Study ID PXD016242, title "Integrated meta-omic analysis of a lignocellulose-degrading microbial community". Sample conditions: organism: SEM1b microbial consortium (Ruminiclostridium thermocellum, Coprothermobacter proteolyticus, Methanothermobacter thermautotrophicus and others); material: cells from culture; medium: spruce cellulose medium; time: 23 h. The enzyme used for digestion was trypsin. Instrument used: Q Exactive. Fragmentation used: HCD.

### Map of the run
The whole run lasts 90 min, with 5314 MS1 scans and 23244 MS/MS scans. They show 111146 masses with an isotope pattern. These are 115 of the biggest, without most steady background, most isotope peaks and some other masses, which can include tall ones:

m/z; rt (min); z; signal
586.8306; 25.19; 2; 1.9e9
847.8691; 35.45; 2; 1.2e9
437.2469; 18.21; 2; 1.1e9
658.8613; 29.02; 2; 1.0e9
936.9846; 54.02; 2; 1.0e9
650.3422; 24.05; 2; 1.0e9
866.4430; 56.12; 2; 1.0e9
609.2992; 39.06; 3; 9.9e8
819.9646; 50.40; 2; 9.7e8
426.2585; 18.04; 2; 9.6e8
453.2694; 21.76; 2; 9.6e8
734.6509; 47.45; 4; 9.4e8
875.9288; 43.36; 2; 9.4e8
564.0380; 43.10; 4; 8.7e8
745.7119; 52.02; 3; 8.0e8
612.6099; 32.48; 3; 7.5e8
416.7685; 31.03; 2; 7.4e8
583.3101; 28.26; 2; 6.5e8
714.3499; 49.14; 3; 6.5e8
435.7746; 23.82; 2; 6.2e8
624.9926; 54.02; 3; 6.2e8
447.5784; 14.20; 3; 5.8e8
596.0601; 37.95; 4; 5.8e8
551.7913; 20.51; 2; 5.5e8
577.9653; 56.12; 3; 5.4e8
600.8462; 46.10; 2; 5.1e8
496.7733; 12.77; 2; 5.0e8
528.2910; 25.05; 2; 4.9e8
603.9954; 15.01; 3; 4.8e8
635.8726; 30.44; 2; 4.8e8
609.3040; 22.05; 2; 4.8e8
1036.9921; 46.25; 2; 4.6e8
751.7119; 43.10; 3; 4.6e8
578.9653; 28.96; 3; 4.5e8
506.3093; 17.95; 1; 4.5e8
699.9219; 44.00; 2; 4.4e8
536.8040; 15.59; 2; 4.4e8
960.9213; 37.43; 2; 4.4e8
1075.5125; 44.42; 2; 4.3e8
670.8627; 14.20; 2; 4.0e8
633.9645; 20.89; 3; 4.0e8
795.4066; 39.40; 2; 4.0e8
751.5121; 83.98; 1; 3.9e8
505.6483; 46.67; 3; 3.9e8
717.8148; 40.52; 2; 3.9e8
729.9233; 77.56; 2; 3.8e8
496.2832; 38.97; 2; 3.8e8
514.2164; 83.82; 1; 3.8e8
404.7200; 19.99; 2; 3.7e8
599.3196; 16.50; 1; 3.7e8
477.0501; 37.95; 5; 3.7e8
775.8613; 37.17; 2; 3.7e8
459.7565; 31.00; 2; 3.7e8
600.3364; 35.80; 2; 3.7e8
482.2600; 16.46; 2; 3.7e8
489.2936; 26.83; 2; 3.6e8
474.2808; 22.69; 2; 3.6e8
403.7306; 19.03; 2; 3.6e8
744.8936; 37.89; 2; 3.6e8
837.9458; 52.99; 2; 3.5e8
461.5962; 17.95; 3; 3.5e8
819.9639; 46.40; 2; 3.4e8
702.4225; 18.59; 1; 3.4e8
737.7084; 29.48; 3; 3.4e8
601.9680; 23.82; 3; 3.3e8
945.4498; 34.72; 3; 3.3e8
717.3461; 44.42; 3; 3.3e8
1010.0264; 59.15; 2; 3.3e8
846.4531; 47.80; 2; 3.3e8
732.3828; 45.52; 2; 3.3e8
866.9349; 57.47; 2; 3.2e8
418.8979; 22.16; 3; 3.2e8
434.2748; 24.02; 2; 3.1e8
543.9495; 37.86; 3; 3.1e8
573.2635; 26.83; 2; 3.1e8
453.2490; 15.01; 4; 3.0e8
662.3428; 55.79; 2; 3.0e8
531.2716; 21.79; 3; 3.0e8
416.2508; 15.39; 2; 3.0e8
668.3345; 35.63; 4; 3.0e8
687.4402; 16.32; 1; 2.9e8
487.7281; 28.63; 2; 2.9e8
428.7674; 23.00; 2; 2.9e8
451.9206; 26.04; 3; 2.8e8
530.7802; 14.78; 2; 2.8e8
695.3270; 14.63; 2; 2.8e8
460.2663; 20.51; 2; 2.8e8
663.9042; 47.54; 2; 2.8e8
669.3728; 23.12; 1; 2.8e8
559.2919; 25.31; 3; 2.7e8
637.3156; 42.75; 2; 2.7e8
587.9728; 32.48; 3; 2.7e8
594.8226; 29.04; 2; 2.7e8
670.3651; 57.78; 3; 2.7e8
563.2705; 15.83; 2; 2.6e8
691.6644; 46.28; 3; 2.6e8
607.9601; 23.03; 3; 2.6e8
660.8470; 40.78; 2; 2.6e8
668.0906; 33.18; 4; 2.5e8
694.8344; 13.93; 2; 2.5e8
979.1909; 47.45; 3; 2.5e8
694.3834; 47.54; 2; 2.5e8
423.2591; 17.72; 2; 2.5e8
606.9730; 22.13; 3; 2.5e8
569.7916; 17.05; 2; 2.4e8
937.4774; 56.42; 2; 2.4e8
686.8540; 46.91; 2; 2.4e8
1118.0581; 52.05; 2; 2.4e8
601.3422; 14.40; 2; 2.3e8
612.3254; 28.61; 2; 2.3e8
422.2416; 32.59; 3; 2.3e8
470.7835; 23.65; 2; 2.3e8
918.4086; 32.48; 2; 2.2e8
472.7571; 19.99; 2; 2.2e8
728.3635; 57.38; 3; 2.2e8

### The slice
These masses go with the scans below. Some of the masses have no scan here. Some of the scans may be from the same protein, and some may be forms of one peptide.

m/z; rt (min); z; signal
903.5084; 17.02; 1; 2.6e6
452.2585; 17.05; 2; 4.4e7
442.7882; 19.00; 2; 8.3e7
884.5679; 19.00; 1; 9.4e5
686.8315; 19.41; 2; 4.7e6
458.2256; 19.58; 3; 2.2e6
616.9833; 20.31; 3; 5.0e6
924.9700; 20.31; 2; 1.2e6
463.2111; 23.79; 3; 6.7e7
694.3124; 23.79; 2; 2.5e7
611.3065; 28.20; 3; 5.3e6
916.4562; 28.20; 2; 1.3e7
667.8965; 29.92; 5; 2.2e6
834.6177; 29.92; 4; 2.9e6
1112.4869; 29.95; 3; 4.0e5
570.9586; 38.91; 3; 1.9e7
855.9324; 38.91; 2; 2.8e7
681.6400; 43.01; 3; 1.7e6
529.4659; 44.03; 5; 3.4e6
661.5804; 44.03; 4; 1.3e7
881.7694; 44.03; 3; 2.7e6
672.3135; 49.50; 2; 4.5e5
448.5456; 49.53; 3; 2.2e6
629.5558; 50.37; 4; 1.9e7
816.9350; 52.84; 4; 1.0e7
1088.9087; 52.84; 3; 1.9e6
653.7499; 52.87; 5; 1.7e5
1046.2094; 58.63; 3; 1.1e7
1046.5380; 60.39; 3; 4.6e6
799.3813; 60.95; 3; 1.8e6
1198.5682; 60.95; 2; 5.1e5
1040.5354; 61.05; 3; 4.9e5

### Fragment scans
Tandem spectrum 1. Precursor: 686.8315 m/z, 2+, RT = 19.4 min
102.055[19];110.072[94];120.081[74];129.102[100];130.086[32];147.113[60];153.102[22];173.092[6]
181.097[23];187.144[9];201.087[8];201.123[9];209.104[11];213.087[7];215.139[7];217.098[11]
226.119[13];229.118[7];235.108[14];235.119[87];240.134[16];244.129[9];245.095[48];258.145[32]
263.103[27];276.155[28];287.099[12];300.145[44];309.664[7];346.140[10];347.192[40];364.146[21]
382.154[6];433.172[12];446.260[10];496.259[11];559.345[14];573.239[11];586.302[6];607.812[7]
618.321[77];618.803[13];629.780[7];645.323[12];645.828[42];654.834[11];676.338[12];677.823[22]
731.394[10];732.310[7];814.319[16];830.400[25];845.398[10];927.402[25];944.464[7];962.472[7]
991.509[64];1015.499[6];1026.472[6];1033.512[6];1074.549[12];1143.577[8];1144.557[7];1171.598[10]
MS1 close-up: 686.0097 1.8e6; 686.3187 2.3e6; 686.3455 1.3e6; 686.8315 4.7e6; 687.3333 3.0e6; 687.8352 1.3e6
Peak assignments:
ion	m/z
y1	147.113
y2	276.155
y3	347.192
y4	446.260
y5	559.345
y7	731.394
y9	991.509
y9^2	496.259
b2	235.119
b3	382.154
b7	814.319
b8	927.402
b9	1026.472
y1-18	129.102
y1-17	130.086
y2-18	258.145
y10-64	1074.549
y11-64	1171.598
b3-18	364.146
b9-64	962.472
b10-64	1033.512
precursor-64^2	654.834
precursor-18^2	677.823
internal PYGD	433.172
internal PYGDLV	645.323
H immonium	110.072
Suggested sequence: HPM[Oxidation]PYGDLVAQ[Deamidated]K
Confidence: near certain, 99%

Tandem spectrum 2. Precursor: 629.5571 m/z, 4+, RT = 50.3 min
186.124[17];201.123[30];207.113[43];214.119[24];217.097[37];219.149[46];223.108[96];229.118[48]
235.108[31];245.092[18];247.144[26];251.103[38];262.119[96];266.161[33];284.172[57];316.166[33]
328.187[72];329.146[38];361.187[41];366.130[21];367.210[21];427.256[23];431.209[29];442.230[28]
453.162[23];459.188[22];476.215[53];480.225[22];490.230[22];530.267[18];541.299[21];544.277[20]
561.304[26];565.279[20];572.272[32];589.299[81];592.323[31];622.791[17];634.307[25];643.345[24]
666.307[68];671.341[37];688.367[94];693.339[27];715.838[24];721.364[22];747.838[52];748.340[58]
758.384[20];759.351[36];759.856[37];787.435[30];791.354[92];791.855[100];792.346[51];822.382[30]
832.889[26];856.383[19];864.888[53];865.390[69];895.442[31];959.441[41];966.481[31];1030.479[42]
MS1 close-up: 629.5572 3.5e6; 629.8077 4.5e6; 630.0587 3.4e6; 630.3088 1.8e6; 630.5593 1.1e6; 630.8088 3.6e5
Peak assignments:
ion	m/z
y2	284.172
y3	431.209
y5	693.339
y6	822.382
y7	959.441
y7^2	480.225
y8	1030.479
y9^2	565.279
y10^2	622.791
y11^2	666.307
y12^2	747.838
y13^2	791.354
y14^2	864.888
b2	262.119
b3	361.187
b4	476.215
b5	589.299
b6	688.367
b7	787.435
y2-18	266.161
y3-64	367.210
y6-64	758.384
y7-64	895.442
y8-64	966.481
y11-64^2	634.307
y12-64^2	715.838
y13-64^2	759.351
y14-64^2	832.889
y14-17^2	856.383
b2-17	245.092
b4-17	459.188
b5-17	572.272
b6-17	671.341
a5	561.304
internal NV-28	186.124
internal DL-28	201.123
internal FS-28	207.113
internal NV	214.119
internal FS-18	217.097
internal VF-28	219.149
internal SY-28	223.108
internal DL	229.118
internal FS	235.108
internal VF	247.144
internal SY	251.103
internal VDL	328.187
internal NVD	329.146
internal YSD	366.130
internal VDLV	427.256
internal NVDL	442.230
internal SYSD	453.162
y12^2+i	748.340
y13-64^2+i	759.856
y13^2+i	791.855
y14^2+i	865.390
Suggested sequence: FNVDLVVFSYSDVAHEYVM[Oxidation]HK
Confidence: near certain, 99%

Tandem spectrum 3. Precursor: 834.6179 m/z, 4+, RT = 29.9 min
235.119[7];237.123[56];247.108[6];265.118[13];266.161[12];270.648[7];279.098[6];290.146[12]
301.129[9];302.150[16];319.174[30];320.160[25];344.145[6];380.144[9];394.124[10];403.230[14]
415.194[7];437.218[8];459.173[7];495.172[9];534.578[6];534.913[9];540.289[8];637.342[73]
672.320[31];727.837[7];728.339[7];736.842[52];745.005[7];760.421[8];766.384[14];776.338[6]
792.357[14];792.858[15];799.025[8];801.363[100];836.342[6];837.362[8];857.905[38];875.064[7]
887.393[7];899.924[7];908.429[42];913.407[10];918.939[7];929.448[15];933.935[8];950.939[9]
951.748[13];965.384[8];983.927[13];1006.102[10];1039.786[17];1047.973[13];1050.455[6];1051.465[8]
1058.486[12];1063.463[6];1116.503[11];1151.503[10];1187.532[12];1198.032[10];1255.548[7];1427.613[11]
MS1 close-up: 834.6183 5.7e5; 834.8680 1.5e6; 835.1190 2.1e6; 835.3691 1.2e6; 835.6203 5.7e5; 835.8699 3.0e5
Peak assignments:
ion	m/z
y2	290.146
y3	403.230
y4	540.289
y4^2	270.648
y5	637.342
y5^2	319.174
y6	766.384
y7	929.448
y8	1058.486
y9	1187.532
y10^2	672.320
y11^2	736.842
y12^2	801.363
y12^3	534.578
y13^2	857.905
y14^2	908.429
y15^2	983.927
y16^2	1047.973
y17^2	1116.503
y18^2	1198.032
y18^3	799.025
y19^2	1255.548
y19^3	837.362
y20^3	875.064
y21^3	913.407
y22^3	951.748
y23^3	1006.102
y24^3	1039.786
y25^3	1063.463
b3	320.160
y11-18^2	727.837
y12-18^2	792.357
y12-17^2	792.858
y14-17^2	899.924
b3-18	302.150
internal PH	235.119
internal TY-28	237.123
internal TY-18	247.108
internal TY	265.118
internal HK	266.161
internal YD	279.098
internal YH	301.129
internal DDL	344.145
internal TYD	380.144
internal YDD	394.124
internal EER	415.194
internal DDLD	459.173
internal TYDD	495.172
y12^3+i	534.913
y11-18^2+i	728.339
Suggested sequence: FATYDDLDYHKC[Trioxidation]TIEEREEYEPHIDR
Confidence: very likely, 90%

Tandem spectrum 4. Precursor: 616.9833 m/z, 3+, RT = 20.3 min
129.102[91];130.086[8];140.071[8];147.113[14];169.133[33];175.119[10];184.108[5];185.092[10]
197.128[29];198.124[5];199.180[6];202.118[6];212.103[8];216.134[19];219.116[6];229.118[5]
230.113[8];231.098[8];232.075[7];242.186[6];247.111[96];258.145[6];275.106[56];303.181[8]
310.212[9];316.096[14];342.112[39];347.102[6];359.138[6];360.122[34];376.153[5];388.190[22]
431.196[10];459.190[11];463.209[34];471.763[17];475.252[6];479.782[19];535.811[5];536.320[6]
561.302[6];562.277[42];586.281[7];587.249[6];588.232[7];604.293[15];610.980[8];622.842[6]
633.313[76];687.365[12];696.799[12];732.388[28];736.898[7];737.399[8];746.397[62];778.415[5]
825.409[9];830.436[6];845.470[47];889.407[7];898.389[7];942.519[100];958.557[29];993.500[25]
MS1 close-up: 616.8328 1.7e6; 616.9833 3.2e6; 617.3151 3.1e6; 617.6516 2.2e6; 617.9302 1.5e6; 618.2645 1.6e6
Peak assignments:
ion	m/z
y1	175.119
y3	303.181
y4	463.209
y5	562.277
y6	633.313
y7	746.397
y8	845.470
y9	942.519
y9^2	471.763
y10^2	535.811
y12^2	622.842
y13^2	687.365
y14^2	736.898
b2	230.113
b2-18	212.103
b3-18	359.138
b3-17	360.122
b4-17	459.190
b5-18	587.249
b5-17	588.232
b8-18	889.407
a2	202.118
precursor-18^3	610.980
internal PV-28	169.133
internal PV	197.128
internal SK-18	198.124
internal SK	216.134
internal M[Oxidation]V-28	219.116
internal VE	229.118
internal C[Carbamidomethyl]A	232.075
internal M[Oxidation]V	247.111
internal PVI	310.212
internal M[Oxidation]VE	376.153
y14^2+i	737.399
Suggested sequence: QTM[Oxidation]VESSKPVIAVC[Carbamidomethyl]AGR
Confidence: near certain, 99%

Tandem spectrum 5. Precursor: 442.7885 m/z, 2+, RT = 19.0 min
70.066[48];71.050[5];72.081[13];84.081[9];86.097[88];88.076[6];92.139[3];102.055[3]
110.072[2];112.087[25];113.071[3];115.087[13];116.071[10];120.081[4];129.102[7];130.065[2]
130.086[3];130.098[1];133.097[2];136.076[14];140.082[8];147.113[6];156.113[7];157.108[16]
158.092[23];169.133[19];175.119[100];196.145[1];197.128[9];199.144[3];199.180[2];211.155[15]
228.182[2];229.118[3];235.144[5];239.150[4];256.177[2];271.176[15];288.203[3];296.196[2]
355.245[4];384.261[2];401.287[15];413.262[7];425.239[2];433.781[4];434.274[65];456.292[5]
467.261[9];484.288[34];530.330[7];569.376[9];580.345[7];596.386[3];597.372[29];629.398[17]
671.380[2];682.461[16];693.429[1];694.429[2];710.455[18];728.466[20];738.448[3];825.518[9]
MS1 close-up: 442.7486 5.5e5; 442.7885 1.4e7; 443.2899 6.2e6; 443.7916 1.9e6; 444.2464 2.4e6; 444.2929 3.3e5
Peak assignments:
ion	m/z
y1	175.119
y2	288.203
y3	401.287
y4	530.330
y5	629.398
y6	728.466
b2	256.177
b3	355.245
b4	484.288
b5	597.372
b6	710.455
y1-18	157.108
y1-17	158.092
y2-17	271.176
y3-17	384.261
b2-17	239.150
b4-17	467.261
b5-17	580.345
b6-17	693.429
a2	228.182
a4	456.292
a5	569.376
a6	682.461
precursor-18^2	433.781
precursor-17^2	434.274
internal VV	199.144
internal VE	229.118
V immonium	72.081
L/I immonium	86.097
E immonium	102.055
R-17 immonium	112.087
Suggested sequence: RVVEILR
Confidence: near certain, 99%

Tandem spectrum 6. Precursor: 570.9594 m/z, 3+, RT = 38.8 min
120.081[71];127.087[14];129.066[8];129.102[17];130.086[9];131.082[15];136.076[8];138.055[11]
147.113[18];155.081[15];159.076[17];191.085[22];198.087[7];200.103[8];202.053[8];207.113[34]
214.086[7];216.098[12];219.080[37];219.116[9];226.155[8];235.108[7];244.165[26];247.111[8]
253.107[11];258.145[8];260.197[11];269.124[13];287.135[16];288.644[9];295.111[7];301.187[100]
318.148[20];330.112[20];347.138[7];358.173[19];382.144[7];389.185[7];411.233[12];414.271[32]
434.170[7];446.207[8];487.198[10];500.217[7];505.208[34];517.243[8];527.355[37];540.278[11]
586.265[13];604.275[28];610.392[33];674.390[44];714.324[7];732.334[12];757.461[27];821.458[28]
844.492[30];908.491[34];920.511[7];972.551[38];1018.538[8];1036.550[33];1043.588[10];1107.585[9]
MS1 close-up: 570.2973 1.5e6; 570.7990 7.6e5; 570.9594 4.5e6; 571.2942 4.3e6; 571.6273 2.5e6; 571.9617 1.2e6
Peak assignments:
ion	m/z
y1	147.113
y2	244.165
y3	301.187
y4	414.271
y5	527.355
y6	674.390
y7	821.458
y7^2	411.233
y8	908.491
y10	1036.550
y11	1107.585
b2	159.076
b3	287.135
b4	358.173
b5	505.208
b6	604.275
b8	732.334
y1-18	129.102
y1-17	130.086
y2-18	226.155
y6-64	610.392
y7-64	757.461
y8-64	844.492
y10-64	972.551
y10-18	1018.538
y11-64	1043.588
b3-18	269.124
b5-18	487.198
b6-64	540.278
b6-18	586.265
b8-18	714.324
a2	131.082
internal GP-28	127.087
internal AG	129.066
internal GP	155.081
internal AM[Oxidation]-28	191.085
internal SQ-18	198.087
internal QA	200.103
internal SF-28	207.113
internal SQ	216.098
internal AM[Oxidation]	219.080
internal M[Oxidation]V-28	219.116
internal SF	235.108
internal M[Oxidation]V	247.111
internal FM[Oxidation]	295.111
internal AM[Oxidation]V	318.148
internal QAM[Oxidation]	347.138
internal SFM[Oxidation]	382.144
internal AM[Oxidation]VA	389.185
internal SQAM[Oxidation]	434.170
internal QAM[Oxidation]V	446.207
F immonium	120.081
Suggested sequence: ASQAM[Oxidation]VAGASFM[Oxidation]LLGPK
Confidence: near certain, 99%

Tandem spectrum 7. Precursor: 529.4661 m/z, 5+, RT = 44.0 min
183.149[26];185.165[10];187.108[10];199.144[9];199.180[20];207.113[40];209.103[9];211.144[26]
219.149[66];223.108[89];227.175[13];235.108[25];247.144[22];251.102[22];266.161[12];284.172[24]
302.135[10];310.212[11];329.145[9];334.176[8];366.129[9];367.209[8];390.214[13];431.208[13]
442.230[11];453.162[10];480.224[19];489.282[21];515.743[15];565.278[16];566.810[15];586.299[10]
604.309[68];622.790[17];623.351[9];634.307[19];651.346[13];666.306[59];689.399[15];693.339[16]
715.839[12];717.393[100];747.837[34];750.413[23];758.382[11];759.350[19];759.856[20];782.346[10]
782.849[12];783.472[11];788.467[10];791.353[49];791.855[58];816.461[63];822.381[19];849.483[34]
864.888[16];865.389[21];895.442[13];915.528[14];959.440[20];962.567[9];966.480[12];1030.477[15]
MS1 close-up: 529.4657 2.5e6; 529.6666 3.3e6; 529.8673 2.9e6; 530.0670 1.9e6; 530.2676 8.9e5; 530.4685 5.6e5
Compared with scan 2, this peptide measures about 128.09 Da heavier. Shared peaks include scan 2's y7^2, y8, y9^2, y10^2, y11^2, y12^2, y13^2 and y14^2. Moved by the same mass: that scan's b2 to 390.214 (b3 here), b3 to 489.282 (b4 here), b4 to 604.309 (b5 here), b5 to 717.393 (b6 here), b6 to 816.461 (b7 here).
Peak assignments:
ion	m/z
y2	284.172
y3	431.208
y5	693.339
y6	822.381
y7	959.440
y7^2	480.224
y8	1030.477
y8^2	515.743
y9^2	565.278
y10^2	622.790
y11^2	666.306
y12^2	747.837
y13^2	791.353
y14^2	864.888
b3	390.214
b4	489.282
b5	604.309
b6	717.393
b7	816.461
b8	915.528
y2-18	266.161
y3-64	367.209
y6-64	758.382
y7-64	895.442
y8-64	966.480
y11-64^2	634.307
y12-64^2	715.839
y13-64^2	759.350
y13-18^2	782.346
b5-18	586.299
b10-17^2	566.810
a6	689.399
a7	788.467
internal VV	199.144
internal FS-28	207.113
internal AH	209.103
internal VF-28	219.149
internal SY-28	223.108
internal FS	235.108
internal VF	247.144
internal SY	251.102
internal SDV	302.135
internal NVD	329.145
internal VFS	334.176
internal YSD	366.129
internal NVDL	442.230
internal SYSD	453.162
y13-64^2+i	759.856
y13-18^2+i	782.849
y13^2+i	791.855
y14^2+i	865.389
Suggested sequence: KFNVDLVVFSYSDVAHEYVM[Oxidation]HK
Confidence: near certain, 99%

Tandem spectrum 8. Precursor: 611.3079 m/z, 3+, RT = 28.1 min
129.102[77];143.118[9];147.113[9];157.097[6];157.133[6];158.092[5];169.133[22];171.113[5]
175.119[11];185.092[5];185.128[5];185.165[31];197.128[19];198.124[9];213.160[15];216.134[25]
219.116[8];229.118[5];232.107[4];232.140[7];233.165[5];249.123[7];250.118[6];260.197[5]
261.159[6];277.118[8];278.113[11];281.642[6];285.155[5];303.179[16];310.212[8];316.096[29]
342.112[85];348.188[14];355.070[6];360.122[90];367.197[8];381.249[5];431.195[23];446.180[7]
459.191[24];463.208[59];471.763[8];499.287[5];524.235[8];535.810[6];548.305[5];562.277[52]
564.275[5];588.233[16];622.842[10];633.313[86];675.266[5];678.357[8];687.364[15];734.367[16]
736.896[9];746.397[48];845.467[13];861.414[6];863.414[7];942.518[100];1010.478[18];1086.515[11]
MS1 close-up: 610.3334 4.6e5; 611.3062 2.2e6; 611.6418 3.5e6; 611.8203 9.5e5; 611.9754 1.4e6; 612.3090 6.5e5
Against scan 4, the neutral mass is about 17.03 Da lighter. Recurring here: scan 4's y7, y8, y9, y9^2, y10^2, y12^2, y13^2 and y14^2.
Peak assignments:
ion	m/z
y1	175.119
y2	232.140
y3	303.179
y4	463.208
y4^2	232.107
y5	562.277
y5^2	281.642
y6	633.313
y7	746.397
y8	845.467
y9	942.518
y9^2	471.763
y10^2	535.810
y12^2	622.842
y13^2	687.364
y14^2	736.896
b3	360.122
b4	459.191
b5	588.233
b6	675.266
b10	1086.515
y1-17	158.092
y4-17	446.180
y13-18^2	678.357
b3-18	342.112
b5-64	524.235
a2	185.092
a4	431.195
internal AV-28	143.118
internal IA-28	157.133
internal PV-28	169.133
internal AV	171.113
internal IA	185.128
internal VI-28	185.165
internal PV	197.128
internal SK-18	198.124
internal VI	213.160
internal SK	216.134
internal VE	229.118
internal PVI	310.212
internal PVIA	381.249
Suggested sequence: [Gln->pyro-Glu]-QTM[Oxidation]VESSKPVIAVC[Carbamidomethyl]AGR
Confidence: near certain, 99%

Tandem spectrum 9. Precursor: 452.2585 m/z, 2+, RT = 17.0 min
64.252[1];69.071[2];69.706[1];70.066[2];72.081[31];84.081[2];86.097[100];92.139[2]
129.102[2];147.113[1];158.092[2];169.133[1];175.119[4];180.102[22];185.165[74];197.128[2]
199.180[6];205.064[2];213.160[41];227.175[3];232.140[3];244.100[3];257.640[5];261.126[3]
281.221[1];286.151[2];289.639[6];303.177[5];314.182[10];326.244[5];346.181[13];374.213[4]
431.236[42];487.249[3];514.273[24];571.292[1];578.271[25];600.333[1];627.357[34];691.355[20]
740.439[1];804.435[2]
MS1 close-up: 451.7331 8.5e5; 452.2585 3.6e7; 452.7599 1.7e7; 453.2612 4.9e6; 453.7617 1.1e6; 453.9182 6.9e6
Peak assignments:
ion	m/z
y1	175.119
y2	232.140
y3	303.177
y4	374.213
y5	431.236
y6	578.271
y6^2	289.639
y7	691.355
y7^2	346.181
y8	804.435
b2	213.160
b3	326.244
y1-17	158.092
y3-17	286.151
y6-64	514.273
y6-64^2	257.640
y7-64	627.357
y7-64^2	314.182
y8-64	740.439
a2	185.165
internal II-28	199.180
internal M[Oxidation]G	205.064
internal II	227.175
internal IM[Oxidation]	261.126
V immonium	72.081
L/I immonium	86.097
Suggested sequence: VIIM[Oxidation]GAAGR
Confidence: near certain, 99%

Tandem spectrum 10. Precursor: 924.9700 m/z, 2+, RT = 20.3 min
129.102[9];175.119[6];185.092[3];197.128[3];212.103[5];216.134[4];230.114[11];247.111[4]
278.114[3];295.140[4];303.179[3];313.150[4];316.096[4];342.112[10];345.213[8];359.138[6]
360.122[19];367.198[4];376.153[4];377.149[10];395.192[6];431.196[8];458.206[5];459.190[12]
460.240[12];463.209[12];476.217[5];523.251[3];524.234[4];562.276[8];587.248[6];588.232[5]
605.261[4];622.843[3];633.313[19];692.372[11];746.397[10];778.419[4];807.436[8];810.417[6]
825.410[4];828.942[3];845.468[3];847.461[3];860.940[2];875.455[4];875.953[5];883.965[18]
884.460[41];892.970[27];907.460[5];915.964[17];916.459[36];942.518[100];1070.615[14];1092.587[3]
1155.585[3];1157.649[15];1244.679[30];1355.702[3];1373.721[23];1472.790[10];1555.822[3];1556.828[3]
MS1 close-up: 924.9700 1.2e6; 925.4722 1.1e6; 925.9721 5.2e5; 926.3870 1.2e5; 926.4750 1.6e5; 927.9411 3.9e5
The same neutral mass as scan 4, in a different charge state and at about the same time. Shared peaks include that scan's y3, y4, y5, y6, y7, y8, y9 and y12^2.
Peak assignments:
ion	m/z
y1	175.119
y3	303.179
y4	463.209
y5	562.276
y6	633.313
y7	746.397
y8	845.468
y9	942.518
y10	1070.615
y11	1157.649
y12	1244.679
y12^2	622.843
y13	1373.721
y14	1472.790
y15^2	810.417
y16^2	860.940
b2	230.114
b3	377.149
b4	476.217
b5	605.261
y13-18	1355.702
y15-64	1555.822
y15-64^2	778.419
y16-64^2	828.942
b2-18	212.103
b3-64	313.150
b3-18	359.138
b3-17	360.122
b4-18	458.206
b4-17	459.190
b5-18	587.248
b5-17	588.232
precursor-64^2	892.970
precursor-18^2	915.964
precursor-17^2	916.459
internal PV	197.128
internal SK	216.134
internal M[Oxidation]V	247.111
internal M[Oxidation]VE	376.153
y15-64+i	1556.828
Suggested sequence: QTM[Oxidation]VESSKPVIAVC[Carbamidomethyl]AGR
Confidence: near certain, 99%

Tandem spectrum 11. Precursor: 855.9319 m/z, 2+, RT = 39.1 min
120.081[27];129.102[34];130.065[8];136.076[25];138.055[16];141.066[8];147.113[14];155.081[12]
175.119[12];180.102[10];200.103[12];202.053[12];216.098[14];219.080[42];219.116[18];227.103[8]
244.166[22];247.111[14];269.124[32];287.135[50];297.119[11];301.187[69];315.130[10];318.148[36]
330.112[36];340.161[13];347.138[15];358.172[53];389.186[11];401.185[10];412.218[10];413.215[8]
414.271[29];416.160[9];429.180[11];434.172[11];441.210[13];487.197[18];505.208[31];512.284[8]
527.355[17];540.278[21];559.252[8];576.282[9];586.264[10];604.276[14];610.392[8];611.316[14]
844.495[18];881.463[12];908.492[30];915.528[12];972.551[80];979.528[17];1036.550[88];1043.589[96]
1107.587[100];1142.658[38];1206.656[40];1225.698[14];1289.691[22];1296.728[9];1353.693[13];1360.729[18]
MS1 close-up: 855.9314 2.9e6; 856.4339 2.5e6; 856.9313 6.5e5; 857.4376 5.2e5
The same neutral mass as scan 6, at another charge and at about the same time. Recurring here: that scan's y1, y2, y3, y4, y5, y8, y10 and y11.
Peak assignments:
ion	m/z
y1	147.113
y2	244.166
y3	301.187
y4	414.271
y5	527.355
y8	908.492
y9	979.528
y10	1036.550
y11	1107.587
y12	1206.656
y13	1353.693
b3	287.135
b4	358.172
b5	505.208
b6	604.276
y1-18	129.102
y6-64	610.392
y8-64	844.495
y9-64	915.528
y10-64	972.551
y11-64	1043.589
y12-64	1142.658
y13-64	1289.691
y14-64	1360.729
b2-18	141.066
b3-18	269.124
b4-18	340.161
b5-64	441.210
b5-18	487.197
b6-64	540.278
b6-18	586.264
b7-64	611.316
a6	576.282
internal GP	155.081
internal QA	200.103
internal SQ	216.098
internal AM[Oxidation]	219.080
internal M[Oxidation]V-28	219.116
internal M[Oxidation]V	247.111
internal AM[Oxidation]V	318.148
internal QAM[Oxidation]	347.138
internal AM[Oxidation]VA	389.186
internal SQAM[Oxidation]	434.172
F immonium	120.081
Suggested sequence: ASQAM[Oxidation]VAGASFM[Oxidation]LLGPK
Confidence: near certain, 99%

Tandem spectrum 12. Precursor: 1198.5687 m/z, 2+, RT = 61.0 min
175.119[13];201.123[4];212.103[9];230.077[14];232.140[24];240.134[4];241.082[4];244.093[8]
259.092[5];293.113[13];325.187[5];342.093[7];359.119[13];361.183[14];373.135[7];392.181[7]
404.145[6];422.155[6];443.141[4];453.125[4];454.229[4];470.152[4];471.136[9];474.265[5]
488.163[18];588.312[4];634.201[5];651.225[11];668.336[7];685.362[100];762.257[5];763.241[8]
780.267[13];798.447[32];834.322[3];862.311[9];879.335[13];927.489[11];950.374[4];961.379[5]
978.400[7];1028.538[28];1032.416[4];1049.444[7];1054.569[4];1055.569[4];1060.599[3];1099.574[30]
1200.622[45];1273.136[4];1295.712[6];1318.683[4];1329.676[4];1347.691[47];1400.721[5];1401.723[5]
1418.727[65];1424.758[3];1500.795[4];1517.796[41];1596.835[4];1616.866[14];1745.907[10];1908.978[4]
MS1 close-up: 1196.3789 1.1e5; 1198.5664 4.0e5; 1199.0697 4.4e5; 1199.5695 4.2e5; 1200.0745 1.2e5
Peak assignments:
ion	m/z
y1	175.119
y2	232.140
y3	361.183
y4	474.265
y5	588.312
y6	685.362
y7	798.447
y8	927.489
y9	1028.538
y10	1099.574
y11	1200.622
y12	1347.691
y13	1418.727
y14	1517.796
y15	1616.866
y16	1745.907
y17	1908.978
b2	230.077
b3	359.119
b4	488.163
b5	651.225
b6	780.267
b7	879.335
b8	978.400
b9	1049.444
y6-17	668.336
y12-18	1329.676
y13-18	1400.721
b3-17	342.093
b4-18	470.152
b4-17	471.136
b5-17	634.201
b6-18	762.257
b6-17	763.241
b7-17	862.311
b8-17	961.379
b9-17	1032.416
internal PN	212.103
internal EE-18	241.082
internal NE	244.093
internal EE	259.092
internal EY	293.113
internal IPN	325.187
internal NEE	373.135
internal YEV	392.181
internal EEY-18	404.145
internal EEY	422.155
internal Q[Deamidated]IPN	454.229
y13-18+i	1401.723
Suggested sequence: DNEEYEVVAFTATQ[Deamidated]IPNIEGR
Confidence: near certain, 98%

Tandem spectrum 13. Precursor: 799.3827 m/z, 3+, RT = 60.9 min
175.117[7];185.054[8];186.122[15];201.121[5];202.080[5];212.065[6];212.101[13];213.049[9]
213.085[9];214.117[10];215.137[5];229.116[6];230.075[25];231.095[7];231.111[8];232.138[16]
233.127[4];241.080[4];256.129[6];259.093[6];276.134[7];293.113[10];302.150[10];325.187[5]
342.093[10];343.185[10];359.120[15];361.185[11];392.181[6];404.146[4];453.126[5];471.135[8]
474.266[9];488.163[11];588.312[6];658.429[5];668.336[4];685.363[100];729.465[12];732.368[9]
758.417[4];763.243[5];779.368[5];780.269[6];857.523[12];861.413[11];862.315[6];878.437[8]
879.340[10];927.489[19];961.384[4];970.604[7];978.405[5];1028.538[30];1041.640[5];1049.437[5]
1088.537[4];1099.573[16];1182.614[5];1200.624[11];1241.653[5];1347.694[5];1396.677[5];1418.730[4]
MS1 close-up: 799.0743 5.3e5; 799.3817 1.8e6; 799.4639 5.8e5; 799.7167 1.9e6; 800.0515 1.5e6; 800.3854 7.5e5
Same neutral mass as scan 12, at another charge and at about the same time. Shared peaks include that scan's y5, y6, y8, y9, y10, y11, y12 and y13.
Peak assignments:
ion	m/z
y1	175.117
y2	232.138
y3	361.185
y4	474.266
y5	588.312
y6	685.363
y6^2	343.185
y8	927.489
y9	1028.538
y10	1099.573
y11	1200.624
y12	1347.694
y13	1418.730
b2	230.075
b3	359.120
b4	488.163
b6	780.269
b7	879.340
b8	978.405
b9	1049.437
y6-17	668.336
y11-18	1182.614
b2-18	212.065
b2-17	213.049
b3-17	342.093
b4-17	471.135
b6-17	763.243
b7-17	862.315
b8-17	961.384
a2	202.080
internal EV-28	201.121
internal PN	212.101
internal TQ[Deamidated]-18	213.085
internal EV	229.116
internal TQ[Deamidated]	231.095
internal EE-18	241.080
internal EE	259.093
internal EY	293.113
internal IPN	325.187
internal YEV	392.181
Suggested sequence: DNEEYEVVAFTATQ[Deamidated]IPNIEGR
Confidence: near certain, 98%

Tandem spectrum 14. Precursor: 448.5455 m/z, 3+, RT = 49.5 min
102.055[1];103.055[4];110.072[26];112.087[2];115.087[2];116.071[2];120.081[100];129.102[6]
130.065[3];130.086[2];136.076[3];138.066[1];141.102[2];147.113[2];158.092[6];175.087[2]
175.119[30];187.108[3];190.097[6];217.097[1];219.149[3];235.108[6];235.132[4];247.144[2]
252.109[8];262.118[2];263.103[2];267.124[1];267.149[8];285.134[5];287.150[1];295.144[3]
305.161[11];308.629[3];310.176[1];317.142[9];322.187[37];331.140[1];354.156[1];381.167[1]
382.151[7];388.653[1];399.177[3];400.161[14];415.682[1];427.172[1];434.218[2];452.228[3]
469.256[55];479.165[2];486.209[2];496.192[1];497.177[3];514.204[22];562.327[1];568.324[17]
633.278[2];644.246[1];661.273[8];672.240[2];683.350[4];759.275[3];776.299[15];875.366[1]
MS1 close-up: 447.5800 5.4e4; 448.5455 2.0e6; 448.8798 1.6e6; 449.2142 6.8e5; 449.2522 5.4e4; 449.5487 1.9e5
Peak assignments:
ion	m/z
y1	175.119
y2	322.187
y3	469.256
y3^2	235.132
y4	568.324
y5	683.350
b2	263.103
b3	400.161
b4	514.204
b5	661.273
b5^2	331.140
b6	776.299
b6^2	388.653
b7	875.366
y1-17	158.092
y2-17	305.161
y3-17	452.228
b3-18	382.151
b4-18	496.192
b4-17	497.177
b5-17	644.246
b6-17	759.275
a2	235.108
a4	486.209
a5	633.278
internal VF-28	219.149
internal VF	247.144
internal HN	252.109
internal NF	262.118
internal FF-28	267.149
internal FH	285.134
internal FF	295.144
internal FHN	399.177
H immonium	110.072
R-17 immonium	112.087
F immonium	120.081
Suggested sequence: DFHNFN[Deamidated]VFFR
Confidence: near certain, 99%

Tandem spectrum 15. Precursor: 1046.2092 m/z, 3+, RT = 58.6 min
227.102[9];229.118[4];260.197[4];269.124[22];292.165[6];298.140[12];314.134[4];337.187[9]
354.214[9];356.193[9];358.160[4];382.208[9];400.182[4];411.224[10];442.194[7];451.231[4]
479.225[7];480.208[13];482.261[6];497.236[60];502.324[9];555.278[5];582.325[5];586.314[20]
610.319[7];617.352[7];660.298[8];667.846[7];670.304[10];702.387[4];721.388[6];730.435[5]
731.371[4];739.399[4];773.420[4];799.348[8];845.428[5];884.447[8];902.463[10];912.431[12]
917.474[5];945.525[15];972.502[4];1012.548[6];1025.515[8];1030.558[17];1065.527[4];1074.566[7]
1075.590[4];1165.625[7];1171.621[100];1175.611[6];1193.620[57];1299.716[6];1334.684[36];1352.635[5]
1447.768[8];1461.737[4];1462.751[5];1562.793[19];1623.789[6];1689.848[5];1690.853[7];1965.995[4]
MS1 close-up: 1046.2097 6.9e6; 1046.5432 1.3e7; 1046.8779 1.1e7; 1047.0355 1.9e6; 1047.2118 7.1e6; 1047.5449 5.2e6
Peak assignments:
ion	m/z
y2	260.197
y4	502.324
y5	617.352
y6	730.435
y8	945.525
y9	1074.566
y10	1171.621
y10^2	586.314
y11	1334.684
y11^2	667.846
y12	1447.768
y13	1562.793
y17^2	972.502
b2	292.165
b6	702.387
b7	773.420
b9	917.474
b10	1030.558
b11	1193.620
b14	1461.737
b14^2	731.371
b16	1689.848
b16^2	845.428
b18	1965.995
b10-18	1012.548
b11-18	1175.611
a11	1165.625
internal PE	227.102
internal ID	229.118
internal PNG	269.124
internal PAE	298.140
internal PES	314.134
internal LDE	358.160
internal PNGI	382.208
internal NGID	400.182
internal PAEL	411.224
internal PESQ	442.194
internal PAELA	482.261
internal PNGID	497.236
internal PESQL	555.278
internal PNGIDI	610.319
internal PESQLD	670.304
b14+i	1462.751
b16+i	1690.853
Suggested sequence: KYPAELAGSLYPNGIDIYPESQLDELIK
Confidence: near certain, 99%

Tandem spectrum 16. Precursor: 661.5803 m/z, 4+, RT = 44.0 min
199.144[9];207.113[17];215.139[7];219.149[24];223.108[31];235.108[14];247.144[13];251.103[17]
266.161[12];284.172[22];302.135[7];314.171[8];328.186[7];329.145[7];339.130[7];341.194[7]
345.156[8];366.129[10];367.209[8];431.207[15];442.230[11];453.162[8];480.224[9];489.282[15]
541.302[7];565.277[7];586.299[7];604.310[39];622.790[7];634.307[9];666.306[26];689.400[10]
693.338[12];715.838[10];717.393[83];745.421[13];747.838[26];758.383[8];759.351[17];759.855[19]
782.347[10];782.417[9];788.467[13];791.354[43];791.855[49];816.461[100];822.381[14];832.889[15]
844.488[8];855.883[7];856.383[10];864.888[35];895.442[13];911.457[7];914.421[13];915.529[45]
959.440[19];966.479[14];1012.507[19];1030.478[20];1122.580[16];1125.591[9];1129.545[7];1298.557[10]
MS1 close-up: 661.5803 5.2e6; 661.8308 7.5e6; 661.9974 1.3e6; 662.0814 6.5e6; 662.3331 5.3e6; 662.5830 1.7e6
The same neutral mass as scan 7, in a different charge state and at about the same time. Shared peaks include that scan's y7^2, y8, y9^2, y10^2, y11^2, y12^2, y13^2 and y14^2.
Peak assignments:
ion	m/z
y2	284.172
y3	431.207
y5	693.338
y6	822.381
y7	959.440
y7^2	480.224
y8	1030.478
y9	1129.545
y9^2	565.277
y10^2	622.790
y11^2	666.306
y12^2	747.838
y13^2	791.354
y14^2	864.888
y15^2	914.421
b4	489.282
b5	604.310
b6	717.393
b7	816.461
b8	915.529
b16^2	911.457
y2-18	266.161
y3-64	367.209
y6-64	758.383
y7-64	895.442
y8-64	966.479
y11-64^2	634.307
y12-64^2	715.838
y13-64^2	759.351
y13-18^2	782.347
y14-64^2	832.889
y14-18^2	855.883
b5-18	586.299
a6	689.400
a7	788.467
internal VV	199.144
internal FS-28	207.113
internal VF-28	219.149
internal SY-28	223.108
internal FS	235.108
internal VF	247.144
internal SY	251.103
internal SDV	302.135
internal VDL	328.186
internal NVD	329.145
internal YSD	366.129
internal NVDL	442.230
internal SYSD	453.162
y13-64^2+i	759.855
y13^2+i	791.855
y14-18^2+i	856.383
Suggested sequence: KFNVDLVVFSYSDVAHEYVM[Oxidation]HK
Confidence: near certain, 99%

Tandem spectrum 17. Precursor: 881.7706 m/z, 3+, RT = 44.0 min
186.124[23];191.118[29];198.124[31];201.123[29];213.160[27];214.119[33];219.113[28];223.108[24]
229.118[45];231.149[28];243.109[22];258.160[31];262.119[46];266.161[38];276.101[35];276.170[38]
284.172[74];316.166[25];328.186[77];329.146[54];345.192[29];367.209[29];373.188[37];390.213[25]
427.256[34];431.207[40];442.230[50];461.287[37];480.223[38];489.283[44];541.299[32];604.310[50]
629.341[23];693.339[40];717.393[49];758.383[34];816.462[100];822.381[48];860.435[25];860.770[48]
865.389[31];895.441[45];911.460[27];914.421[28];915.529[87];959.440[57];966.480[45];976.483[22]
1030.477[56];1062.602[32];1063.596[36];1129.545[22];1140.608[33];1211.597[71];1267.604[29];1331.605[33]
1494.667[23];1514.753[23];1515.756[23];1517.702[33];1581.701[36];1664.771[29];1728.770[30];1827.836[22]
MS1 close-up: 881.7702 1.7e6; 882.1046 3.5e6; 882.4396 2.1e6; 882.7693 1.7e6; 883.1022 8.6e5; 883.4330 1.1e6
The same neutral mass as scan 16, at another charge and at about the same time. The peaks in common include scan 16's y3, y5, y6, y7, y7^2, y8, y9 and y15^2.
Peak assignments:
ion	m/z
y2	284.172
y3	431.207
y5	693.339
y6	822.381
y7	959.440
y7^2	480.223
y8	1030.477
y9	1129.545
y11	1331.605
y12	1494.667
y13	1581.701
y14	1728.770
y15	1827.836
y15^2	914.421
b2	276.170
b3	390.213
b4	489.283
b5	604.310
b6	717.393
b7	816.462
b8	915.529
b9	1062.602
b13	1514.753
b16^2	911.460
y2-18	266.161
y3-64	367.209
y5-64	629.341
y6-64	758.383
y7-64	895.441
y8-64	966.480
y11-64	1267.604
y13-64	1517.702
y14-64	1664.771
b2-18	258.160
b3-17	373.188
a4	461.287
precursor-64^3	860.435
internal NV-28	186.124
internal DL-28	201.123
internal LV	213.160
internal NV	214.119
internal DL	229.118
internal FN	262.119
internal VDL	328.186
internal NVD	329.146
internal VDLV	427.256
internal NVDL	442.230
precursor-64^3+i	860.770
b9+i	1063.596
b13+i	1515.756
Suggested sequence: KFNVDLVVFSYSDVAHEYVM[Oxidation]HK
Confidence: near certain, 99%

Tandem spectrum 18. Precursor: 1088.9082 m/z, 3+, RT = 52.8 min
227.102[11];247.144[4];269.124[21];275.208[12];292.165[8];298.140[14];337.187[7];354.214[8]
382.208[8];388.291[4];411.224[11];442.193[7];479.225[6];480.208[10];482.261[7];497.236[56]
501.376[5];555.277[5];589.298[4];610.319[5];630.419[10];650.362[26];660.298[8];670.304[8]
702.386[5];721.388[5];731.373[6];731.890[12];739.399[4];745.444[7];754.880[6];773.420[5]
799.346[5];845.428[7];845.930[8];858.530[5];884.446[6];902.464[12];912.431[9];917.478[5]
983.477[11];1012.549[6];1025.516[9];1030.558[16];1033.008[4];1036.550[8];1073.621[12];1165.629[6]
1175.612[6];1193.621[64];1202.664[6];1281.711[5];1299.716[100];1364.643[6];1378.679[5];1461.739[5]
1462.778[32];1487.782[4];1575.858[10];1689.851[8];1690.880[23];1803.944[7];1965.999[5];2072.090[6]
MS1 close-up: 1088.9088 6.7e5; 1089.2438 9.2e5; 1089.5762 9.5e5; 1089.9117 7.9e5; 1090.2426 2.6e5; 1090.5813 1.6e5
Against scan 15, the neutral mass is about 128.10 Da heavier. Recurring here: that scan's b9, b10, b11, b14, b14^2, b16, b16^2 and b18. Moved by the same mass: that scan's y2 to 388.291 (y3 here), y4 to 630.419 (y5 here), y5 to 745.444 (y6 here), y6 to 858.530 (y7 here), y8 to 1073.621 (y9 here).
Peak assignments:
ion	m/z
y2	275.208
y3	388.291
y4	501.376
y5	630.419
y6	745.444
y7	858.530
y9	1073.621
y10	1202.664
y11	1299.716
y11^2	650.362
y12	1462.778
y12^2	731.890
y13	1575.858
y14	1690.880
y18	2072.090
y18^2	1036.550
b2	292.165
b5	589.298
b6	702.386
b7	773.420
b9	917.478
b10	1030.558
b11	1193.621
b14	1461.739
b14^2	731.373
b16	1689.851
b16^2	845.428
b18	1965.999
y11-18	1281.711
y20-18^2	1165.629
b10-18	1012.549
b11-18	1175.612
internal PE	227.102
internal PNG	269.124
internal PAE	298.140
internal PNGI	382.208
internal PAEL	411.224
internal PESQ	442.193
internal PAELA	482.261
internal PNGID	497.236
internal PESQL	555.277
internal PNGIDI	610.319
internal PESQLD	670.304
b16^2+i	845.930
Suggested sequence: KYPAELAGSLYPNGIDIYPESQLDELIKK
Confidence: near certain, 99%

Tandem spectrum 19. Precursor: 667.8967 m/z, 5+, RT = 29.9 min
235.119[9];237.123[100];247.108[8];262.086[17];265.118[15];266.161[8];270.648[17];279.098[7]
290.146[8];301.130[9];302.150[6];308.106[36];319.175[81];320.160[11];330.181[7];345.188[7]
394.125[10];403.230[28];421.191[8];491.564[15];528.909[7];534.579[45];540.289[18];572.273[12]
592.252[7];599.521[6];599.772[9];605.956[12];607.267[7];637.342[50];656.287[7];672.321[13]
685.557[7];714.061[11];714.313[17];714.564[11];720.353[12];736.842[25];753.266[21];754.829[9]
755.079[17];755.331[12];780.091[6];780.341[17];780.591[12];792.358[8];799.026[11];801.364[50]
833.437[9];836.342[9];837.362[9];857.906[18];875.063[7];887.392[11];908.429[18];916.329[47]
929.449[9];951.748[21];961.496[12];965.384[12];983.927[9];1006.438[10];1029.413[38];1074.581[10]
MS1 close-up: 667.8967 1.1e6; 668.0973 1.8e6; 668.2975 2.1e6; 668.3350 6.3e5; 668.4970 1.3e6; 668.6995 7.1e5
The same neutral mass as scan 3, in a different charge state and at about the same time. Recurring here: scan 3's y12^3, y13^2, y14^2, y15^2, y18^3, y19^3, y20^3 and y22^3.
Peak assignments:
ion	m/z
y2	290.146
y3	403.230
y4	540.289
y4^2	270.648
y5	637.342
y5^2	319.175
y7	929.449
y10^2	672.321
y11^2	736.842
y11^3	491.564
y12^2	801.364
y12^3	534.579
y13^2	857.906
y13^3	572.273
y14^2	908.429
y14^3	605.956
y15^2	983.927
y15^3	656.287
y18^3	799.026
y19^3	837.362
y20^3	875.063
y22^3	951.748
b3	320.160
y12-18^2	792.358
b3-18	302.150
internal PH	235.119
internal TY-28	237.123
internal TY-18	247.108
internal TY	265.118
internal HK	266.161
internal YD	279.098
internal YH	301.130
internal YDD	394.125
Suggested sequence: FATYDDLDYHKC[Trioxidation]TIEEREEYEPHIDR
Confidence: very likely, 90%

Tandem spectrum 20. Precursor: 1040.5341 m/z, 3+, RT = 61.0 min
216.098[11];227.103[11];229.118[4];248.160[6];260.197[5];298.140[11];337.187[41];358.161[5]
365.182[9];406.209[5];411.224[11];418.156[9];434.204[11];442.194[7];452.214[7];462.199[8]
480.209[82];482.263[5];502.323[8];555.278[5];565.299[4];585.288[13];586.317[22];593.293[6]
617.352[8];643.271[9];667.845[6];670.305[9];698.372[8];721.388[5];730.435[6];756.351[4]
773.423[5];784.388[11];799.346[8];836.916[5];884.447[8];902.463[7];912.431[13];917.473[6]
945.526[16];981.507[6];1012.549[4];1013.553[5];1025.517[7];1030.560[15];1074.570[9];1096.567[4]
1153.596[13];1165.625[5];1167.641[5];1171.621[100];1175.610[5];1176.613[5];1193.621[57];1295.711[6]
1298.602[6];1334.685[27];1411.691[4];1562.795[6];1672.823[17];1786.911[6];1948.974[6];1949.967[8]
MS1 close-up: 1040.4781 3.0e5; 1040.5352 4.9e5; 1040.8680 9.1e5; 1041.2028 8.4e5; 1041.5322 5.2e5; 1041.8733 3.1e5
Against scan 15, the neutral mass is about 17.03 Da lighter. Shared peaks include scan 15's y6, y8, y9, y10, y10^2, y11, y11^2 and y13. Moved by the same mass, divided by the ion's charge: scan 15's b16 to 1672.823, b16^2 to 836.916, b18 to 1948.974.
Peak assignments:
ion	m/z
y2	260.197
y4	502.323
y5	617.352
y6	730.435
y8	945.526
y9	1074.570
y10	1171.621
y10^2	586.317
y11	1334.685
y11^2	667.845
y13	1562.795
b7	773.423
b9	917.473
b10	1030.560
b11	1193.621
b16	1672.823
b16^2	836.916
b18	1948.974
b10-18	1012.549
b11-18	1175.610
b17-18^2	884.447
a11	1165.625
internal SQ	216.098
internal PE	227.103
internal ID	229.118
internal PAE	298.140
internal LDE	358.161
internal PN[Ammonia-loss]GI	365.182
internal PAEL	411.224
internal PESQ	442.194
internal PN[Ammonia-loss]GID	480.209
internal PAELA	482.263
internal PESQL	555.278
internal PN[Ammonia-loss]GIDI	593.293
internal PESQLD	670.305
b10-18+i	1013.553
b11-18+i	1176.613
b18+i	1949.967
Suggested sequence: KYPAELAGSLYPN[Ammonia-loss]GIDIYPESQLDELIK
Confidence: likely, 70%

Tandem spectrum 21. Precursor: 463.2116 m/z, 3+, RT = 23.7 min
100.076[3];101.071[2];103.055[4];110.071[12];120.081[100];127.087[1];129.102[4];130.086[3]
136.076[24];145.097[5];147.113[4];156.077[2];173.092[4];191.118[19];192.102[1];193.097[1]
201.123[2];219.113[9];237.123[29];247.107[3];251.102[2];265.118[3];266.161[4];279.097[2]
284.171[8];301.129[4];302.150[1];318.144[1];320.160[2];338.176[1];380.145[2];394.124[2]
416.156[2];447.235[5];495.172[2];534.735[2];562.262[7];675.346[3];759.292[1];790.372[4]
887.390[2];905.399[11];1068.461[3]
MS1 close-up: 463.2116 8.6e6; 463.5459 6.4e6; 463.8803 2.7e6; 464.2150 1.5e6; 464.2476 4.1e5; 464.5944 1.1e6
Peak assignments:
ion	m/z
y1	147.113
y2	284.171
y3	447.235
y4	562.262
y5	675.346
y5^2	338.176
y6	790.372
y7	905.399
y8	1068.461
y8^2	534.735
b2	219.113
b3	320.160
y1-18	129.102
y1-17	130.086
y2-18	266.161
y7-18	887.390
b3-18	302.150
a2	191.118
internal AT-28	145.097
internal AT	173.092
internal TY-28	237.123
internal TY-18	247.107
internal YD-28	251.102
internal TY	265.118
internal YD	279.097
internal YH	301.129
internal TYD	380.145
internal YDD	394.124
internal DYH	416.156
internal TYDD	495.172
H immonium	110.071
F immonium	120.081
Y immonium	136.076
Suggested sequence: FATYDDLDYHK
Confidence: near certain, 99%

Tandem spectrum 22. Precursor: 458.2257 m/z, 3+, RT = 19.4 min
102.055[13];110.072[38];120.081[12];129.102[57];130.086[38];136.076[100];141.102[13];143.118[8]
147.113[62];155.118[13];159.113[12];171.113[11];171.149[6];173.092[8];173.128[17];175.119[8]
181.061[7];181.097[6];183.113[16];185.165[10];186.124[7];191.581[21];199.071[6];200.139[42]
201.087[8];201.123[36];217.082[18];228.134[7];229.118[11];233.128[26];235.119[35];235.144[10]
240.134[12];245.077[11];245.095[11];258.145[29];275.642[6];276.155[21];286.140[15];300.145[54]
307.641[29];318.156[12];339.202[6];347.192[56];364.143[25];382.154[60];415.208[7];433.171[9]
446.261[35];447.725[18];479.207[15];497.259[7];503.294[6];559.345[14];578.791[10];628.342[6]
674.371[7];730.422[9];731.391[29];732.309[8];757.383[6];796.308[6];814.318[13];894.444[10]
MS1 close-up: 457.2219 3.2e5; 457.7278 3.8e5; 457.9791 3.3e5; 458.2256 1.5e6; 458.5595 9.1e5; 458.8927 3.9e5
Same neutral mass as scan 1, at another charge and at about the same time. Recurring here: scan 1's b3, b7, y1, y2, y3, y4, y5 and y7.
Peak assignments:
ion	m/z
y1	147.113
y2	276.155
y3	347.192
y4	446.261
y5	559.345
y6	674.371
y7	731.391
b2	235.119
b3	382.154
b3^2	191.581
b4	479.207
b7	814.318
y1-18	129.102
y1-17	130.086
y2-18	258.145
b3-64	318.156
b3-18	364.143
b4-64	415.208
b7-18	796.308
internal VA-28	143.118
internal VA	171.113
internal AQ[Deamidated]-28	173.092
internal AQ[Deamidated]	201.087
internal DL-28	201.123
internal DL	229.118
internal PM[Oxidation]	245.095
internal GDL	286.140
internal PYGD	433.171
H immonium	110.072
Y immonium	136.076
Suggested sequence: HPM[Oxidation]PYGDLVAQ[Deamidated]K
Confidence: near certain, 99%

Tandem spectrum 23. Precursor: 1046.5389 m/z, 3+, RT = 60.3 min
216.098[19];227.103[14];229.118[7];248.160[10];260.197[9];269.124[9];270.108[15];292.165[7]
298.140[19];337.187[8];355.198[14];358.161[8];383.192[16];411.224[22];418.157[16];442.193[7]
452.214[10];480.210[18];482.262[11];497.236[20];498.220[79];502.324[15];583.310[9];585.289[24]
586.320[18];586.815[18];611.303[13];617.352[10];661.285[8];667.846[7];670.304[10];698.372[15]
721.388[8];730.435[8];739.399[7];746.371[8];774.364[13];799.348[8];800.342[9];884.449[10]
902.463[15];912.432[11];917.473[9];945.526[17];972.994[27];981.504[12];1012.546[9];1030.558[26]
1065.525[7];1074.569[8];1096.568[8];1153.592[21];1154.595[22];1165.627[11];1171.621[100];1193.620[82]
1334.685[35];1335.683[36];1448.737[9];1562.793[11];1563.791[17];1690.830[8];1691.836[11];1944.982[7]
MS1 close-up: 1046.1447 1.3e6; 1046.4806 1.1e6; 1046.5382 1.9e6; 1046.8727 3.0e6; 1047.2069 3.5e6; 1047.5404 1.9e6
Against scan 15, the neutral mass is about 0.99 Da heavier. Shared peaks include that scan's y6, y8, y9, y10, y10^2, y11, y11^2 and y13. Moved by the same mass, divided by the ion's charge: scan 15's b16 to 1690.830, y17^2 to 972.994.
Peak assignments:
ion	m/z
y2	260.197
y4	502.324
y5	617.352
y6	730.435
y8	945.526
y9	1074.569
y10	1171.621
y10^2	586.320
y11	1334.685
y11^2	667.846
y13	1562.793
y17	1944.982
y17^2	972.994
y20^2	1154.595
b2	292.165
b9	917.473
b10	1030.558
b11	1193.620
b16	1690.830
b17^2	902.463
b10-18	1012.546
a11	1165.627
internal SQ	216.098
internal PE	227.103
internal ID	229.118
internal PN[Deamidated]G	270.108
internal PAE	298.140
internal LDE	358.161
internal PN[Deamidated]GI	383.192
internal PAEL	411.224
internal PESQ	442.193
internal PAELA	482.262
internal PN[Deamidated]GID	498.220
internal PN[Deamidated]GIDI	611.303
internal PESQLD	670.304
y11+i	1335.683
y13+i	1563.791
b16+i	1691.836
Suggested sequence: KYPAELAGSLYPN[Deamidated]GIDIYPESQLDELIK
Confidence: very likely, 95%

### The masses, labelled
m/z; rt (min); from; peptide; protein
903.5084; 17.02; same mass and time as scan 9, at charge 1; VIIM[Oxidation]GAAGR; CobW/HypB/UreG nucleotide-binding domain-containing protein (B5Y9F3)
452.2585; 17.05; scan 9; VIIM[Oxidation]GAAGR; CobW/HypB/UreG nucleotide-binding domain-containing protein (B5Y9F3)
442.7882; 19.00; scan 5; RVVEILR; CobW/HypB/UreG nucleotide-binding domain-containing protein (B5Y9F3)
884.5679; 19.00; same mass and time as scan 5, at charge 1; RVVEILR; CobW/HypB/UreG nucleotide-binding domain-containing protein (B5Y9F3)
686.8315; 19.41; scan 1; HPM[Oxidation]PYGDLVAQ[Deamidated]K; CobW/HypB/UreG nucleotide-binding domain-containing protein (B5Y9F3)
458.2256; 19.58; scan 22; HPM[Oxidation]PYGDLVAQ[Deamidated]K; CobW/HypB/UreG nucleotide-binding domain-containing protein (B5Y9F3)
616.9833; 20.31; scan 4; QTM[Oxidation]VESSKPVIAVC[Carbamidomethyl]AGR; CobW/HypB/UreG nucleotide-binding domain-containing protein (B5Y9F3)
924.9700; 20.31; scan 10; QTM[Oxidation]VESSKPVIAVC[Carbamidomethyl]AGR; CobW/HypB/UreG nucleotide-binding domain-containing protein (B5Y9F3)
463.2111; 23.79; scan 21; FATYDDLDYHK; CobW/HypB/UreG nucleotide-binding domain-containing protein (B5Y9F3)
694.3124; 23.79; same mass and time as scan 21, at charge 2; FATYDDLDYHK; CobW/HypB/UreG nucleotide-binding domain-containing protein (B5Y9F3)
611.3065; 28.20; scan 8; [Gln->pyro-Glu]-QTM[Oxidation]VESSKPVIAVC[Carbamidomethyl]AGR; CobW/HypB/UreG nucleotide-binding domain-containing protein (B5Y9F3)
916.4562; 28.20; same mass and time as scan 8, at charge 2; [Gln->pyro-Glu]-QTM[Oxidation]VESSKPVIAVC[Carbamidomethyl]AGR; CobW/HypB/UreG nucleotide-binding domain-containing protein (B5Y9F3)
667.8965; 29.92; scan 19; FATYDDLDYHKC[Trioxidation]TIEEREEYEPHIDR; CobW/HypB/UreG nucleotide-binding domain-containing protein (B5Y9F3)
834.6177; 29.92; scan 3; FATYDDLDYHKC[Trioxidation]TIEEREEYEPHIDR; CobW/HypB/UreG nucleotide-binding domain-containing protein (B5Y9F3)
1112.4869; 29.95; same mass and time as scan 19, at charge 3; FATYDDLDYHKC[Trioxidation]TIEEREEYEPHIDR; CobW/HypB/UreG nucleotide-binding domain-containing protein (B5Y9F3)
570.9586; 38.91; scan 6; ASQAM[Oxidation]VAGASFM[Oxidation]LLGPK; CobW/HypB/UreG nucleotide-binding domain-containing protein (B5Y9F3)
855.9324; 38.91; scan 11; ASQAM[Oxidation]VAGASFM[Oxidation]LLGPK; CobW/HypB/UreG nucleotide-binding domain-containing protein (B5Y9F3)
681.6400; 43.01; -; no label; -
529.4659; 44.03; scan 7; KFNVDLVVFSYSDVAHEYVM[Oxidation]HK; CobW/HypB/UreG nucleotide-binding domain-containing protein (B5Y9F3)
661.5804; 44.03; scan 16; KFNVDLVVFSYSDVAHEYVM[Oxidation]HK; CobW/HypB/UreG nucleotide-binding domain-containing protein (B5Y9F3)
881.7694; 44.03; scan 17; KFNVDLVVFSYSDVAHEYVM[Oxidation]HK; CobW/HypB/UreG nucleotide-binding domain-containing protein (B5Y9F3)
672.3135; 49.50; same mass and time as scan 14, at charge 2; DFHNFN[Deamidated]VFFR; CobW/HypB/UreG nucleotide-binding domain-containing protein (B5Y9F3)
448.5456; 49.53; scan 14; DFHNFN[Deamidated]VFFR; CobW/HypB/UreG nucleotide-binding domain-containing protein (B5Y9F3)
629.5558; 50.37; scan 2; FNVDLVVFSYSDVAHEYVM[Oxidation]HK; CobW/HypB/UreG nucleotide-binding domain-containing protein (B5Y9F3)
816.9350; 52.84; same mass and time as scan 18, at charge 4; KYPAELAGSLYPNGIDIYPESQLDELIKK; CobW/HypB/UreG nucleotide-binding domain-containing protein (B5Y9F3)
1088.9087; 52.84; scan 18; KYPAELAGSLYPNGIDIYPESQLDELIKK; CobW/HypB/UreG nucleotide-binding domain-containing protein (B5Y9F3)
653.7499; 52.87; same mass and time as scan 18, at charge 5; KYPAELAGSLYPNGIDIYPESQLDELIKK; CobW/HypB/UreG nucleotide-binding domain-containing protein (B5Y9F3)
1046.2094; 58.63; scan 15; KYPAELAGSLYPNGIDIYPESQLDELIK; CobW/HypB/UreG nucleotide-binding domain-containing protein (B5Y9F3)
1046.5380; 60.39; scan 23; KYPAELAGSLYPN[Deamidated]GIDIYPESQLDELIK; CobW/HypB/UreG nucleotide-binding domain-containing protein (B5Y9F3)
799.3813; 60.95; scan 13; DNEEYEVVAFTATQ[Deamidated]IPNIEGR; CobW/HypB/UreG nucleotide-binding domain-containing protein (B5Y9F3)
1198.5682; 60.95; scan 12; DNEEYEVVAFTATQ[Deamidated]IPNIEGR; CobW/HypB/UreG nucleotide-binding domain-containing protein (B5Y9F3)
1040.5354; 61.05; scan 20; KYPAELAGSLYPN[Ammonia-loss]GIDIYPESQLDELIK (uncertain); CobW/HypB/UreG nucleotide-binding domain-containing protein (B5Y9F3), if the peptide is right

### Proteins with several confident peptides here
- Scans 1, 2, 3, 4, 5, 6, 7, 8, 9, 10, 11, 12, 13, 14, 15, 16, 17, 18, 19, 21, 22 and 23: 13 peptides of CobW/HypB/UreG nucleotide-binding domain-containing protein (COPRO5265_1089, B5Y9F3, Coprothermobacter proteolyticus). These scans cover residues 5-128, 139-145, 156-167 and 171-196 of its 438 residues. Scan 20 may belong here too.